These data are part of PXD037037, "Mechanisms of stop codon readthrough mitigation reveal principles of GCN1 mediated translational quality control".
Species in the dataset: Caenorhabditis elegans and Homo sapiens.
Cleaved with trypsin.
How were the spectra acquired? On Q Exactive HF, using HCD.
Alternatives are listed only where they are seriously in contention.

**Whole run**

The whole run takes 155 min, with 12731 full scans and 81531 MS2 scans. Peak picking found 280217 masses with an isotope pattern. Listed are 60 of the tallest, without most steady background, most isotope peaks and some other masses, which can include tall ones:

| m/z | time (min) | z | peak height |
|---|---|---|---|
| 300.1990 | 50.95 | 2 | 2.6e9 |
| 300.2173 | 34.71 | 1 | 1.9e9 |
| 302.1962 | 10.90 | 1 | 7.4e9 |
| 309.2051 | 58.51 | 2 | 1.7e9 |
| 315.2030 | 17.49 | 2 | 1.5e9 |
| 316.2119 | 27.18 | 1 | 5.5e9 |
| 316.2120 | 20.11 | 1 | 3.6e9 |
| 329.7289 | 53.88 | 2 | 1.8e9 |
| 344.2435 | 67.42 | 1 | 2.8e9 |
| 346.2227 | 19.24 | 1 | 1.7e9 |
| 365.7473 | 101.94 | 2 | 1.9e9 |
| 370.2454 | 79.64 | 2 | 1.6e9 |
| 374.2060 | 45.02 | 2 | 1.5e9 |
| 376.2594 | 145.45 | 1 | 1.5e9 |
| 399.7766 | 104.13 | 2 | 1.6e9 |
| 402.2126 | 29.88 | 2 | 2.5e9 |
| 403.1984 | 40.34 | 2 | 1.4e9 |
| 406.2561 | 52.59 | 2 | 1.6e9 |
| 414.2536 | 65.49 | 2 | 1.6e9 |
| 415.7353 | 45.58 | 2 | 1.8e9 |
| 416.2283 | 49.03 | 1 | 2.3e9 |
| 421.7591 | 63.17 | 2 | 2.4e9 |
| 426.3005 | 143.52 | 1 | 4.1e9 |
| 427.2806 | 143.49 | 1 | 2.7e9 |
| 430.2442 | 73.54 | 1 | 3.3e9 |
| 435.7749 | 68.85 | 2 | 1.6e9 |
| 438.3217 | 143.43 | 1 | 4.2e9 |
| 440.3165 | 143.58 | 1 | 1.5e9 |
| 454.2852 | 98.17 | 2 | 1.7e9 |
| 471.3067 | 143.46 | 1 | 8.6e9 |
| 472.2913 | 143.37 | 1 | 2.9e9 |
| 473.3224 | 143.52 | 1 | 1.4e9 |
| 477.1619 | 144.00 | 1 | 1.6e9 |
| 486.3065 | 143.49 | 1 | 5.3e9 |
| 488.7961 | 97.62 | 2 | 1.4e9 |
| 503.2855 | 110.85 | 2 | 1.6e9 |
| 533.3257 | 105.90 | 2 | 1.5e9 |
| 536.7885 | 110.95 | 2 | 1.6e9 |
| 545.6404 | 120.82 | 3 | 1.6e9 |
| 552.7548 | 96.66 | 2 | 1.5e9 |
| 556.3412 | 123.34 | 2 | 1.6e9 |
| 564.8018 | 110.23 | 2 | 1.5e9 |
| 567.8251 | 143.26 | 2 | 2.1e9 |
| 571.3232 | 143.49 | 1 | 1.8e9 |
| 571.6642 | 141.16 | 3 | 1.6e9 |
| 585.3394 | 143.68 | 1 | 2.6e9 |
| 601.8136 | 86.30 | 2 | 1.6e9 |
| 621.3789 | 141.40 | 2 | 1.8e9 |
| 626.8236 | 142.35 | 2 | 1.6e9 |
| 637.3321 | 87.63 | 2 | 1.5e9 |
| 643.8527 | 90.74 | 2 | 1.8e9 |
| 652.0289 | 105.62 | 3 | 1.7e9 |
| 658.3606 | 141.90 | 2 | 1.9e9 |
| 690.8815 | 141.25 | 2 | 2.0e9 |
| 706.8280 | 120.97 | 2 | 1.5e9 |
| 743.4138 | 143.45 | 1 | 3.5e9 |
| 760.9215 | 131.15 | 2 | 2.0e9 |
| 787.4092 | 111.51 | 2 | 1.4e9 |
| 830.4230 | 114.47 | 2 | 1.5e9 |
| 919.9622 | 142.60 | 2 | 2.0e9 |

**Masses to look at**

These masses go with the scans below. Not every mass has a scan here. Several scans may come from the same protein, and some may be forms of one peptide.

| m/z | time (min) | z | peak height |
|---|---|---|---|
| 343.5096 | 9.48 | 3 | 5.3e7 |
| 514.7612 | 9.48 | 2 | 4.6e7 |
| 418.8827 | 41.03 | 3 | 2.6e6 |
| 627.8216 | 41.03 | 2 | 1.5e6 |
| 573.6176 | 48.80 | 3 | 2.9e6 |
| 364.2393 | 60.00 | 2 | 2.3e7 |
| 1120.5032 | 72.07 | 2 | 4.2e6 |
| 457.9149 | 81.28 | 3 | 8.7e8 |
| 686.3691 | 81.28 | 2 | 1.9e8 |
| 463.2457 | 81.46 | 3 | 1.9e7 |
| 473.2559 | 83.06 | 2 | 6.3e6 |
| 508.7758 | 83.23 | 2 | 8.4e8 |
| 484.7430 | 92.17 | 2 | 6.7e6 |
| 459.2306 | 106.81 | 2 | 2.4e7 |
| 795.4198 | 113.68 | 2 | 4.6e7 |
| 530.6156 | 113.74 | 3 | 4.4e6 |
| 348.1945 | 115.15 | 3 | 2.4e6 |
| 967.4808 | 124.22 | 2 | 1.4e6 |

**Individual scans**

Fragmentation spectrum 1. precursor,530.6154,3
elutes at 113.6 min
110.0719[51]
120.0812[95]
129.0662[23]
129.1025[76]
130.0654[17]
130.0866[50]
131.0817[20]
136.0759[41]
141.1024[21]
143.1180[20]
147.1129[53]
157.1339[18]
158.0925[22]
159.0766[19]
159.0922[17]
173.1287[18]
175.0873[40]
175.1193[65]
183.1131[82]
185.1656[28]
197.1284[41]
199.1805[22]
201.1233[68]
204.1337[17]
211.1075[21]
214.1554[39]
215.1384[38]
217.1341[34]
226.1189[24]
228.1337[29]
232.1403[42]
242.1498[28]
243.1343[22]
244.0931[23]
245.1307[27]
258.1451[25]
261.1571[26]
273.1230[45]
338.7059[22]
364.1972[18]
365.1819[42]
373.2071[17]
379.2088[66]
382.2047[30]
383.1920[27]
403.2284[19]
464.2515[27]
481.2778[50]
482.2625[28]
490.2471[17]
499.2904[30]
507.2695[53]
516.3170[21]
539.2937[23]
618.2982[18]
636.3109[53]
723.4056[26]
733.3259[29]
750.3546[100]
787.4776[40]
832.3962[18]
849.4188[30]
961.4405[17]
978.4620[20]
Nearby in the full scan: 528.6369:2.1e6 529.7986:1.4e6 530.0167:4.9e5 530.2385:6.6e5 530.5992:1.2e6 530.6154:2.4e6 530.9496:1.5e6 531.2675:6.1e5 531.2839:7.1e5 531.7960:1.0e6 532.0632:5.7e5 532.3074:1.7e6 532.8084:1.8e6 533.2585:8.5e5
Peak annotations: 175.1193 y1 +R; 232.1403 y2 +G; 379.2088 y3 +F; 507.2695 y4 +Q; 636.3109 y5 +E; 750.3546 y6 +N; 849.4188 y7 +V; 978.4620 y8 +E; 242.1498 b2 +QL; 499.2904 b5 +GTV; 158.0925 y1-NH3; 618.2982 y5-H2O; 733.3259 y6-NH3; 832.3962 y7-NH3; 961.4405 y8-NH3; 382.2047 b4-H2O; 383.1920 b4-NH3; 481.2778 b5-H2O; 482.2625 b5-NH3; 723.4056 b7-H2O; 214.1554 a2; 131.0817 internal GT-CO; 159.0766 internal GT; 173.1287 internal TV-CO; 183.1131 internal TV-H2O; 201.1233 internal TV; 215.1384 internal IE-CO; 243.1343 internal IE; 244.0931 internal NE; 258.1451 internal GTV; 120.0812 Imm-F
Rank 1: QLGTVIEVNEQFGR
Est. probability: 99%
Protein: Probable voltage-dependent anion-selective channel (vdac-1, Q21752)

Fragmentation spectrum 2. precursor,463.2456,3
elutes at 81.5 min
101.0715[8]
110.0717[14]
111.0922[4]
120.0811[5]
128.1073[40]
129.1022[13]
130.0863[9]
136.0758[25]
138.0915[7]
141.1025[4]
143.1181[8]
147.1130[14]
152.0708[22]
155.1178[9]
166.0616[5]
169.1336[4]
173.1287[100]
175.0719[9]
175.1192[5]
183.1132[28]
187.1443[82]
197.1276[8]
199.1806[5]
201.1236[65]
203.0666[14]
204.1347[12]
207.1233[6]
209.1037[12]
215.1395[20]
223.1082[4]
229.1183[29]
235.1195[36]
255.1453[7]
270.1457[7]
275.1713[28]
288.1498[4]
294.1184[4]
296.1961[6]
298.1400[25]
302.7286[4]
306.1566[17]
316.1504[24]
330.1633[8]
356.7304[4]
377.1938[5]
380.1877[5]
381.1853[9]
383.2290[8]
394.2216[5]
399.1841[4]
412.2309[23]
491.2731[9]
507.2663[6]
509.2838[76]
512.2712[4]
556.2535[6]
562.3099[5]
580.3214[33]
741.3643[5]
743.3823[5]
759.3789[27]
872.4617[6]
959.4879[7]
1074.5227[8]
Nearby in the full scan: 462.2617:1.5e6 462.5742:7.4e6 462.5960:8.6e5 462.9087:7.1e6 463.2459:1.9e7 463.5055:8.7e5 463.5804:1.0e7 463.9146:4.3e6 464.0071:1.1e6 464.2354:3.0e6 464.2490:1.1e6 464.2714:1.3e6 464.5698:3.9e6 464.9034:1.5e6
Peak annotations: nothing assigned
Rank 1: no peptide assigned

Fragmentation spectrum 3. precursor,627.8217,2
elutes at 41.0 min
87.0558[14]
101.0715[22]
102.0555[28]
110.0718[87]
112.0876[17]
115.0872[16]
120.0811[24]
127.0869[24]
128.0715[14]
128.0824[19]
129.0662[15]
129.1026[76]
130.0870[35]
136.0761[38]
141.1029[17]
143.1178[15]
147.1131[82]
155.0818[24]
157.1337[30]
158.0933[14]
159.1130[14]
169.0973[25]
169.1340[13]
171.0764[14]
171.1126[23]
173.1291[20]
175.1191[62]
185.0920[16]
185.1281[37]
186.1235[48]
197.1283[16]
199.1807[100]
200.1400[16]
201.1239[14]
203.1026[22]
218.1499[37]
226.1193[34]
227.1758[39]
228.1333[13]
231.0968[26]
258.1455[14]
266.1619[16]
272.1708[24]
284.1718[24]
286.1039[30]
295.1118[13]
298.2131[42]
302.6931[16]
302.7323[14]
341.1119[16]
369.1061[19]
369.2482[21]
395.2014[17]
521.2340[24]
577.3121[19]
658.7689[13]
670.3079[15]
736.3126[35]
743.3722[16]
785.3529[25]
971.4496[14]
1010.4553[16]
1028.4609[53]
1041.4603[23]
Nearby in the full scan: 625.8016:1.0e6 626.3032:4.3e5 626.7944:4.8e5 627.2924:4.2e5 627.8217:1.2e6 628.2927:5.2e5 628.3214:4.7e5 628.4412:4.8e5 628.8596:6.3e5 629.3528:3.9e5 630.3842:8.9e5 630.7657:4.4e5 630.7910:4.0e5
Peak annotations: 147.1131 y1 +K; 284.1718 y2 +H; 670.3079 y6; 785.3529 y7 +D; 1028.4609 y10 +GSV; 227.1758 b2 +LL; 971.4496 b10; 129.1026 y1-H2O; 130.0870 y1-NH3; 266.1619 y2-H2O; 395.2014 y3-H2O; 1010.4553 y10-H2O; 199.1807 a2; 258.1455 internal LGS; 102.0555 Imm-E; 110.0718 Imm-H
Rank 1: LLGSVDGAEEHK
Est. probability: 90%
Protein: SAP domain-containing protein (CELE_Y53G8AR.6, Q9N3G0)

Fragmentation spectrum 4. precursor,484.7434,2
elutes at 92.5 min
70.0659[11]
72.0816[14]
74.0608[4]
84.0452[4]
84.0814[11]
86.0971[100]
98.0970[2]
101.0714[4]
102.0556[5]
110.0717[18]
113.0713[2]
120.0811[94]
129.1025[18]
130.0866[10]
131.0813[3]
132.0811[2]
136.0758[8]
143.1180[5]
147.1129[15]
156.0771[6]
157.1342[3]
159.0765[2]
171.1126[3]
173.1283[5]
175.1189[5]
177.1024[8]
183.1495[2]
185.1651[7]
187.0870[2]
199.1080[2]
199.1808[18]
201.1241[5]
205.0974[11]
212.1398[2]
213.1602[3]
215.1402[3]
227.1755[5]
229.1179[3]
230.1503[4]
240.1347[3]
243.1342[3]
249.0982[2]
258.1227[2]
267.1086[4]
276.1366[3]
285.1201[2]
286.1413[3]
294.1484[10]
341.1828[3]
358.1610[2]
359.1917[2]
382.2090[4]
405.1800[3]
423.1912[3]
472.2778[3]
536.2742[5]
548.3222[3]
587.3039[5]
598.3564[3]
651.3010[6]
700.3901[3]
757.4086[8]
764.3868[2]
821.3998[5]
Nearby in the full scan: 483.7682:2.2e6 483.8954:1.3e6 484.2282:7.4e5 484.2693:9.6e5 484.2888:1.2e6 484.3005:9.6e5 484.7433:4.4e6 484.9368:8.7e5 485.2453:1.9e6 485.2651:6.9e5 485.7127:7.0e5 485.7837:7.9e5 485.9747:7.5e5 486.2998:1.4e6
Peak annotations: 147.1129 y1 +K; 294.1484 y2 +M[Oxidation]; 423.1912 y3 +E; 536.2742 y4 +L; 651.3010 y5 +D; 764.3868 y6 +L; 205.0974 b2 +FG; 129.1025 y1-H2O; 130.0866 y1-NH3; 230.1503 y2-CH4SO; 276.1366 y2-H2O; 359.1917 y3-CH4SO; 405.1800 y3-H2O; 472.2778 y4-CH4SO; 587.3039 y5-CH4SO; 700.3901 y6-CH4SO; 757.4086 y7-CH4SO; 187.0870 b2-H2O; 177.1024 a2; 143.1180 internal GL-CO; 171.1126 internal GL; 201.1241 internal LD-CO; 215.1402 internal LE-CO; 229.1179 internal LD; 243.1342 internal LE; 286.1413 internal GLD; 358.1610 internal DLE; 84.0452 Imm-E-H2O; 84.0814 Imm-K-NH3; 86.0971 Imm-L/I; 102.0556 Imm-E; 120.0811 Imm-F
Rank 1: FGLDLEM[Oxidation]K
Est. probability: 99%
Protein: Uncharacterized protein C44B7.5 (C44B7.5, Q18594)

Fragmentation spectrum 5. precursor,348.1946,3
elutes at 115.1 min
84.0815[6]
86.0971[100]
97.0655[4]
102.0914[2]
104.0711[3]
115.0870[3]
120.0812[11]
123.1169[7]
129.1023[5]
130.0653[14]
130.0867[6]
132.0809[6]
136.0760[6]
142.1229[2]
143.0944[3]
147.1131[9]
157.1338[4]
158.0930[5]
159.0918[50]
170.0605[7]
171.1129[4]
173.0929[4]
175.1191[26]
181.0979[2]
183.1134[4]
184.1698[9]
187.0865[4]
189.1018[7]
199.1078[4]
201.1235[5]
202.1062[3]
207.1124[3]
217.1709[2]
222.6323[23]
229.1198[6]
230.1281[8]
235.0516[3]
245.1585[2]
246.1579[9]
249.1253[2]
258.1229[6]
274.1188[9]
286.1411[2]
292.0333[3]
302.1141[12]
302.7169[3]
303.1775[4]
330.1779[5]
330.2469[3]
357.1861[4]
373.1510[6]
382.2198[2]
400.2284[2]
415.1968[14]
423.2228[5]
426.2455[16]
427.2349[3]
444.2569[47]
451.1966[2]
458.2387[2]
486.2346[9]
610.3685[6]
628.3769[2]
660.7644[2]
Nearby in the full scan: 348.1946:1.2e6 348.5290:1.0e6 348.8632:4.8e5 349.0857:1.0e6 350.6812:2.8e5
Peak annotations: 175.1191 y1 +R; 246.1579 y2 +A; 444.2569 y4 +PT; 222.6323 y4++; 628.3769 y6 +AL; 229.1198 b2 +LD; 415.1968 b3 +W; 486.2346 b4 +A; 158.0930 y1-NH3; 330.1779 y3-NH3; 426.2455 y4-H2O; 427.2349 y4-NH3; 610.3685 y6-H2O; 201.1235 a2; 458.2387 a4; 171.1129 internal PT-CO; 173.0929 internal TA; 181.0979 internal PT-H2O; 199.1078 internal PT; 230.1281 internal WA-CO; 258.1229 internal WA; 274.1188 internal DW-CO; 302.1141 internal DW; 373.1510 internal DWA; 86.0971 Imm-L/I; 159.0918 Imm-W
Rank 1: LDWALPTAR
Est. probability: 99%
Protein: Probable voltage-dependent anion-selective channel (vdac-1, Q21752)

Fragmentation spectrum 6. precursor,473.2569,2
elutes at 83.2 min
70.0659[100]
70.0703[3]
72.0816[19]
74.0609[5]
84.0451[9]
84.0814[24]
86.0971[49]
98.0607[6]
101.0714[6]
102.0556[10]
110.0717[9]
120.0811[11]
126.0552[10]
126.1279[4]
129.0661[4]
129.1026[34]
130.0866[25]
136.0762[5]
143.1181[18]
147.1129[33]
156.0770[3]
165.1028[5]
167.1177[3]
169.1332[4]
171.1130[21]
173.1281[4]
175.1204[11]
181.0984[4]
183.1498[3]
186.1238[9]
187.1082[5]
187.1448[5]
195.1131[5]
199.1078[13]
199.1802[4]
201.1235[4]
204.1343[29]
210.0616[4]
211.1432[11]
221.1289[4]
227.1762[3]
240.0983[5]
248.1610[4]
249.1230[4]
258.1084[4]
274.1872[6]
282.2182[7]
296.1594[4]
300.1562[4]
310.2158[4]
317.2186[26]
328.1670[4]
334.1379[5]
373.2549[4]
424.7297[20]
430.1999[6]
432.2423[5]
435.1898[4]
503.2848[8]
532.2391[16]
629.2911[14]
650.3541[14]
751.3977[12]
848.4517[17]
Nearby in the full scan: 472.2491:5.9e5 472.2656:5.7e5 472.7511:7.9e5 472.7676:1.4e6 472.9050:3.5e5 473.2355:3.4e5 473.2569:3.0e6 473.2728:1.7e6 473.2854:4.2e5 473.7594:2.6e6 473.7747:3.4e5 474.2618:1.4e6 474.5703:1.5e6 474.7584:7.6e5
Peak annotations: 147.1129 y1 +K; 204.1343 y2 +G; 317.2186 y3 +L; 432.2423 y4 +D; 503.2848 y5 +A; 650.3541 y6 +F; 751.3977 y7 +T; 848.4517 y8 +P; 424.7297 y8++; 195.1131 b2 +PP; 296.1594 b3 +T; 629.2911 b6 +FAD; 129.1026 y1-H2O; 130.0866 y1-NH3; 186.1238 y2-H2O; 187.1082 y2-NH3; 167.1177 a2; 143.1181 internal LG-CO; 171.1130 internal LG; 181.0984 internal PT-H2O; 199.1078 internal PT; 221.1289 internal TF-CO; 249.1230 internal TF; 300.1562 internal ADL; 334.1379 internal FAD; 435.1898 internal TFAD; 532.2391 internal PTFAD; 70.0659 Imm-P; 74.0609 Imm-T; 84.0814 Imm-K-NH3; 86.0971 Imm-L/I; 120.0811 Imm-F
Rank 1: PPTFADLGK
Est. probability: 99%
Protein: Probable voltage-dependent anion-selective channel (vdac-1, Q21752)

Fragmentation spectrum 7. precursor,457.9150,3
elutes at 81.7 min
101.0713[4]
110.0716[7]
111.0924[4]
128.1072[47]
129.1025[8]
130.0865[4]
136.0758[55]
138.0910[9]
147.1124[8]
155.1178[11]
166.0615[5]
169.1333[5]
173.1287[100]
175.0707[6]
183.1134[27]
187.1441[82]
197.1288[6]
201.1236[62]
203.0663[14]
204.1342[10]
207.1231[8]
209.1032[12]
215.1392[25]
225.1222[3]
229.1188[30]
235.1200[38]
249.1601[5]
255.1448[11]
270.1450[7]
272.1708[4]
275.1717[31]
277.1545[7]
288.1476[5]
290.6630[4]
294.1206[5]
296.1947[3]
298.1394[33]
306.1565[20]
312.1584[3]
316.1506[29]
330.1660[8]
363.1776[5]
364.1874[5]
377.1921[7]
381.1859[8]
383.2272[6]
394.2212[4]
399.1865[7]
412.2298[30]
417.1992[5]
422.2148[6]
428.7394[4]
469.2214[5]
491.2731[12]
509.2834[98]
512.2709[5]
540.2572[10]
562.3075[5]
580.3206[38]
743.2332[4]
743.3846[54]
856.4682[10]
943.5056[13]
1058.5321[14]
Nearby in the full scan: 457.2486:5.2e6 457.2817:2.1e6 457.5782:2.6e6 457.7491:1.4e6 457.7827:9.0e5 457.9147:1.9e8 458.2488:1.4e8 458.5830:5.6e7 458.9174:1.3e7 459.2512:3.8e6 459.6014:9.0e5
Peak annotations: 147.1124 y1 +K; 204.1342 y2 +G; 275.1717 y3 +A; 138.0910 y3++; 412.2298 y4 +H; 509.2834 y5 +P; 255.1448 y5++; 580.3206 y6 +A; 290.6630 y6++; 743.3846 y7 +Y; 856.4682 y8 +L; 428.7394 y8++; 943.5056 y9 +S; 1058.5321 y10 +D; 201.1236 b2 +VT; 129.1025 y1-H2O; 130.0865 y1-NH3; 394.2212 y4-H2O; 183.1134 b2-H2O; 296.1947 b3-H2O; 173.1287 a2; 175.0707 internal DS-CO; 187.1441 internal TL-CO; 197.1288 internal TL-H2O; 203.0663 internal DS; 207.1231 internal PH-CO; 209.1032 internal HA; 215.1392 internal TL; 229.1188 internal LD; 235.1200 internal PH; 249.1601 internal LY-CO; 277.1545 internal LY; 298.1394 internal LDS-H2O; 306.1565 internal APH; 312.1584 internal TLD-H2O; 316.1506 internal LDS; 330.1660 internal TLD; 363.1776 internal PHAG; 364.1874 internal SLY; 377.1921 internal APHA; 417.1992 internal TLDS; 469.2214 internal YAPH; 110.0716 Imm-H; 136.0758 Imm-Y
Rank 1: VTLDSLYAPHAGK
Est. probability: 99%
Protein: Probable voltage-dependent anion-selective channel (vdac-1, Q21752)

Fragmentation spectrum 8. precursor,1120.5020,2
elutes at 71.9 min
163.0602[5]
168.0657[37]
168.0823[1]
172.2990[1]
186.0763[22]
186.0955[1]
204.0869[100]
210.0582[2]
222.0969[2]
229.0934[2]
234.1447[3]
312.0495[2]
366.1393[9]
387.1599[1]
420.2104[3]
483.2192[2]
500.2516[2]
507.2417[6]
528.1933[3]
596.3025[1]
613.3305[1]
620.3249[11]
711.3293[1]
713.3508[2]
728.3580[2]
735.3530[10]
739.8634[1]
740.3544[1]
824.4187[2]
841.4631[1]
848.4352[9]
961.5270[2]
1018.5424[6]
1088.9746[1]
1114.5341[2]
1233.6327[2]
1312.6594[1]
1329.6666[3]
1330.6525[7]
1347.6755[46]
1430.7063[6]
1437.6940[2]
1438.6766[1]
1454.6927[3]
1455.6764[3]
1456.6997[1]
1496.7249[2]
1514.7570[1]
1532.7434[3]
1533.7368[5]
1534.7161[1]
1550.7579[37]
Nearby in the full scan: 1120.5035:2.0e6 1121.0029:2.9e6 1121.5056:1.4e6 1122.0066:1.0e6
Peak annotations: 234.1447 y2 +SK; 420.2104 y4 +GE; 507.2417 y5 +S; 620.3249 y6 +L; 735.3530 y7 +D; 848.4352 y8 +I; 961.5270 y9 +I; 1018.5424 y10 +G; 1233.6327 y12 +NT; 229.0934 b2 +NN; 387.1599 b4 +TG; 500.2516 b5 +I; 613.3305 b6 +I; 728.3580 b7 +D; 1114.5341 b11; 483.2192 b5-NH3; 596.3025 b6-NH3; 711.3293 b7-NH3; 824.4187 b8-NH3; 168.0657 HexNAc-2H2O oxonium; 186.0763 HexNAc-H2O oxonium; 204.0869 HexNAc oxonium; 366.1393 HexHexNAc oxonium; 528.1933 Hex2HexNAc oxonium; 1347.6755 Y0; 1550.7579 Y1
Rank 1: N[Glycan:HexNAc2Hex3]NTGIIDLSGESK
Est. probability: 90%
Protein: Uncharacterized protein C44B7.5 (C44B7.5, Q18594)

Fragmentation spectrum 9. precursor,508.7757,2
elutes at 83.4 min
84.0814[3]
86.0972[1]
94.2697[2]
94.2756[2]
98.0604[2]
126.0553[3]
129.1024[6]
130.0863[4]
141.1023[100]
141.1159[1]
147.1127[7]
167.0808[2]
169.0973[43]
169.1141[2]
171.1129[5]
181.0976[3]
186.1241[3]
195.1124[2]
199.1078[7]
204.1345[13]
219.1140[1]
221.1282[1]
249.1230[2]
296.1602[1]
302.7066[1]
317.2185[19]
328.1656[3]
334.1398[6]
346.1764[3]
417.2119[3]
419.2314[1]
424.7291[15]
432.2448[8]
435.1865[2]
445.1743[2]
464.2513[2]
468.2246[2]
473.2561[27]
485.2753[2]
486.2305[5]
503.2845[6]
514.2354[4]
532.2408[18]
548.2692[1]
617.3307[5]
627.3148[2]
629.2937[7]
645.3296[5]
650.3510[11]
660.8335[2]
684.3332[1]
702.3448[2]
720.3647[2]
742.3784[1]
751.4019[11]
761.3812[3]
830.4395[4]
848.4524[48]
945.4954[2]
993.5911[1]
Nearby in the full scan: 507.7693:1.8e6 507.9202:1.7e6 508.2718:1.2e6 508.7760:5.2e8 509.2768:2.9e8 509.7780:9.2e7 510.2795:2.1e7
Relative to scan 6, the neutral mass is about 71.04 Da heavier. The peaks in common include scan 6's y2, y3, y4, y5, y6, y7, y8 and y8++.
Peak annotations: 147.1127 y1 +K; 204.1345 y2 +G; 317.2185 y3 +L; 432.2448 y4 +D; 503.2845 y5 +A; 650.3510 y6 +F; 751.4019 y7 +T; 848.4524 y8 +P; 424.7291 y8++; 473.2561 y9++ +P; 169.0973 b2 +AP; 129.1024 y1-H2O; 130.0863 y1-NH3; 186.1241 y2-H2O; 485.2753 y5-H2O; 830.4395 y8-H2O; 464.2513 y9-H2O++; 141.1023 a2; 171.1129 internal LG; 181.0976 internal PT-H2O; 195.1124 internal PP; 199.1078 internal PT; 219.1140 internal FA; 221.1282 internal TF-CO; 249.1230 internal TF; 296.1602 internal PPT; 328.1656 internal PTF-H2O; 334.1398 internal FAD; 346.1764 internal PTF; 417.2119 internal PTFA; 435.1865 internal TFAD; 532.2408 internal PTFAD; 629.2937 internal PPTFAD; 84.0814 Imm-K-NH3; 86.0972 Imm-L/I
Rank 1: APPTFADLGK
Est. probability: 99%
Protein: Probable voltage-dependent anion-selective channel (vdac-1, Q21752)

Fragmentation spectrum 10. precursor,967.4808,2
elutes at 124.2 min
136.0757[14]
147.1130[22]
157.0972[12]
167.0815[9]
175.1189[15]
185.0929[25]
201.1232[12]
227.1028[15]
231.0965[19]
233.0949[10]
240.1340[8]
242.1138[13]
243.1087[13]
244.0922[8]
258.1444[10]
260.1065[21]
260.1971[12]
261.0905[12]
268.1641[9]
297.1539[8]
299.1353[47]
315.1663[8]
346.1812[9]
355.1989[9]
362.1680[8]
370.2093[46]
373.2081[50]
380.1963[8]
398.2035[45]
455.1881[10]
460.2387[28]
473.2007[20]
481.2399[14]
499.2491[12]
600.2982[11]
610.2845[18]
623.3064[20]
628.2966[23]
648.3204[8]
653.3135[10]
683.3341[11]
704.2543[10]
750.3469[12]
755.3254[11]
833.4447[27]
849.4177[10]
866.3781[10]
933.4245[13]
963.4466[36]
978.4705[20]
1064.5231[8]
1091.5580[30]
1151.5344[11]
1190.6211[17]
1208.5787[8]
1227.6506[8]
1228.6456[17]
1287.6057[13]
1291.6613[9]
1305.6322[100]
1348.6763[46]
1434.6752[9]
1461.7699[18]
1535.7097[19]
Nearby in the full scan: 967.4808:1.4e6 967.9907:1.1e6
Compared with scan 1, this peptide measures about 344.12 Da heavier. The peaks in common include that scan's y1, y6, y7 and y8.
Peak annotations: 175.1189 y1 +R; 750.3469 y6; 849.4177 y7 +V; 978.4705 y8 +E; 1091.5580 y9 +I; 1190.6211 y10 +V; 1291.6613 y11 +T; 1348.6763 y12 +G; 1461.7699 y13 +L; 231.0965 b2 +TE; 473.2007 b4 +NQ; 455.1881 b4-H2O
Rank 1: TENQLGTVIEVNEQFGR
Est. probability: 90%
Protein: Probable voltage-dependent anion-selective channel (vdac-1, Q21752)

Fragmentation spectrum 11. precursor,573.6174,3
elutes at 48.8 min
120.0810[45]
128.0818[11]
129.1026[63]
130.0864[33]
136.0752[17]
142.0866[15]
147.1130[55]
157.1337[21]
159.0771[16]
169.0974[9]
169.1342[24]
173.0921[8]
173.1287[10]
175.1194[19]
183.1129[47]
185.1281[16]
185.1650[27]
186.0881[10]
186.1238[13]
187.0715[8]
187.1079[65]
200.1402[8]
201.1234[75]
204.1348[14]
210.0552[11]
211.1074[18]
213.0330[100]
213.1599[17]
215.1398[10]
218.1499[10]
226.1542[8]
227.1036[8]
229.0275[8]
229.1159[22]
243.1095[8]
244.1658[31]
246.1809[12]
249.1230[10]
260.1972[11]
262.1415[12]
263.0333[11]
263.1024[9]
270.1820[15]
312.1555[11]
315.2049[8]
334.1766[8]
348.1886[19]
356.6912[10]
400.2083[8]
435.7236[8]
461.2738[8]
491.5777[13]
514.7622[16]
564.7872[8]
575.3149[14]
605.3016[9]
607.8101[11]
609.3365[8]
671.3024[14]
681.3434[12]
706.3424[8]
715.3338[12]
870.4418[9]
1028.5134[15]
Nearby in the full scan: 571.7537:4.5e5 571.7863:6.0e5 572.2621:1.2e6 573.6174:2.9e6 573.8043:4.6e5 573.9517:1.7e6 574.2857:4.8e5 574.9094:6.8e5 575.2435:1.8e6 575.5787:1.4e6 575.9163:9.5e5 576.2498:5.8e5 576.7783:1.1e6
Peak annotations: 147.1130 y1 +K; 204.1348 y2 +G; 348.1886 y4 +GS; 461.2738 y5 +I; 575.3149 y6 +N; 356.6912 y7++ +H; 400.2083 y8++ +S; 870.4418 y9 +A; 435.7236 y9++; 1028.5134 y11 +SA; 514.7622 y11++; 607.8101 y12++ +K[Carboxymethyl]; 681.3434 y13++ +F; 229.1159 b2 +EV; 129.1026 y1-H2O; 130.0864 y1-NH3; 186.1238 y2-H2O; 187.1079 y2-NH3; 211.1074 b2-H2O; 201.1234 a2; 120.0810 Imm-F
Rank 1: EVEFK[Carboxymethyl]SAASHNIGSGK
Est. probability: 75%
Protein: Probable voltage-dependent anion-selective channel (vdac-1, Q21752), if the peptide is right

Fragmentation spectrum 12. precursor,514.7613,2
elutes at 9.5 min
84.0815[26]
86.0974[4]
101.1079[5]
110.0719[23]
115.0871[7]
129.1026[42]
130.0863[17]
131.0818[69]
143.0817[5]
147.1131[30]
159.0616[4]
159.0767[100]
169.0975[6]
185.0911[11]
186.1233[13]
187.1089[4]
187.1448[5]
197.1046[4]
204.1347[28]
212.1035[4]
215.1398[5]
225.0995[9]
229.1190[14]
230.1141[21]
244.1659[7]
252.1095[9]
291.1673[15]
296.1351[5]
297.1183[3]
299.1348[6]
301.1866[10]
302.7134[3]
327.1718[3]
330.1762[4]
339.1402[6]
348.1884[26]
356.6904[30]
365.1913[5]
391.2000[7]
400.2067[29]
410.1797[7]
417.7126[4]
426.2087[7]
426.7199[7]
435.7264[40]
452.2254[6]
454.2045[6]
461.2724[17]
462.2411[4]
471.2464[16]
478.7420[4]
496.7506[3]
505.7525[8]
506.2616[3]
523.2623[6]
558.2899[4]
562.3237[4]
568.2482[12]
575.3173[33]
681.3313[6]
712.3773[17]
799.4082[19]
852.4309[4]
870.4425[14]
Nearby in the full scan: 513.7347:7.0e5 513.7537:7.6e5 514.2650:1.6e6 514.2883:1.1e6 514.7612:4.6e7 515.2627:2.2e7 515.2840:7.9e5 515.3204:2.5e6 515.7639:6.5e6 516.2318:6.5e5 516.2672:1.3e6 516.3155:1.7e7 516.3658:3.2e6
Peak annotations: 147.1131 y1 +K; 204.1347 y2 +G; 291.1673 y3 +S; 348.1884 y4 +G; 461.2724 y5 +I; 575.3173 y6 +N; 712.3773 y7 +H; 356.6904 y7++; 799.4082 y8 +S; 400.2067 y8++; 870.4425 y9 +A; 435.7264 y9++; 471.2464 y10++ +A; 159.0767 b2 +SA; 230.1141 b3 +A; 454.2045 b5 +SH; 568.2482 b6 +N; 681.3313 b7 +I; 129.1026 y1-H2O; 130.0863 y1-NH3; 186.1233 y2-H2O; 187.1089 y2-NH3; 330.1762 y4-H2O; 558.2899 y6-NH3; 391.2000 y8-H2O++; 852.4309 y9-H2O; 426.7199 y9-H2O++; 462.2411 y10-H2O++; 212.1035 b3-H2O; 299.1348 b4-H2O; 131.0818 a2; 426.2087 a5; 505.7525 prec-H2O++; 115.0871 internal AA-CO; 143.0817 internal AA; 197.1046 internal SH-CO; 225.0995 internal SH; 252.1095 internal HN; 296.1351 internal ASH; 339.1402 internal SHN; 365.1913 internal HNI; 410.1797 internal ASHN; 452.2254 internal SHNI; 84.0815 Imm-K-NH3; 86.0974 Imm-L/I; 101.1079 Imm-K; 110.0719 Imm-H
Rank 1: SAASHNIGSGK
Est. probability: 99%
Protein: Probable voltage-dependent anion-selective channel (vdac-1, Q21752)

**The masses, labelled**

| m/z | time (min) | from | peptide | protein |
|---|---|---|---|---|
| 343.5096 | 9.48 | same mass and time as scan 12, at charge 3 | SAASHNIGSGK | vdac-1 |
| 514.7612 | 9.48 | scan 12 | SAASHNIGSGK | vdac-1 |
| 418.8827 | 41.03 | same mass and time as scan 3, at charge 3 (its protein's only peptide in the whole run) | LLGSVDGAEEHK | SAP domain-containing protein (Q9N3G0) (rests on one peptide) |
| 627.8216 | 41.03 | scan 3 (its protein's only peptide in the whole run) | LLGSVDGAEEHK | SAP domain-containing protein (Q9N3G0) (rests on one peptide) |
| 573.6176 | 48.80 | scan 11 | EVEFK[Carboxymethyl]SAASHNIGSGK (uncertain) | vdac-1, if the peptide is right |
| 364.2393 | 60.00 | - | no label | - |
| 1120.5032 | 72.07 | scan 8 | N[Glycan:HexNAc2Hex3]NTGIIDLSGESK | C44B7.5 |
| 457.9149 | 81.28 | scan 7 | VTLDSLYAPHAGK | vdac-1 |
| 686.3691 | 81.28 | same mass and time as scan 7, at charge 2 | VTLDSLYAPHAGK | vdac-1 |
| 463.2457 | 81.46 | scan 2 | no label | - |
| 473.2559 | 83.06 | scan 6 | PPTFADLGK | vdac-1 |
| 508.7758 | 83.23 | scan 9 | APPTFADLGK | vdac-1 |
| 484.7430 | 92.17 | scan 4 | FGLDLEM[Oxidation]K | C44B7.5 |
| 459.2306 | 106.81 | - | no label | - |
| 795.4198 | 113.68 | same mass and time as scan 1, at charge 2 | QLGTVIEVNEQFGR | vdac-1 |
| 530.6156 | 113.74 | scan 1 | QLGTVIEVNEQFGR | vdac-1 |
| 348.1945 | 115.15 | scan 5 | LDWALPTAR | vdac-1 |
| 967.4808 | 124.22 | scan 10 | TENQLGTVIEVNEQFGR | vdac-1 |

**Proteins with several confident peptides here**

- Scans 1, 5, 6, 7, 9, 10 and 12: 7 peptides of Probable voltage-dependent anion-selective channel (vdac-1, Q21752). These scans cover residues 2-11, 44-54, 78-94, 98-110 and 117-125 of its 283 residues. Scan 11 may belong here too.
- Scans 4 and 8: 2 peptides of Uncharacterized protein C44B7.5 (C44B7.5, Q18594). These scans cover residues 139-146 and 197-209 of its 236 residues.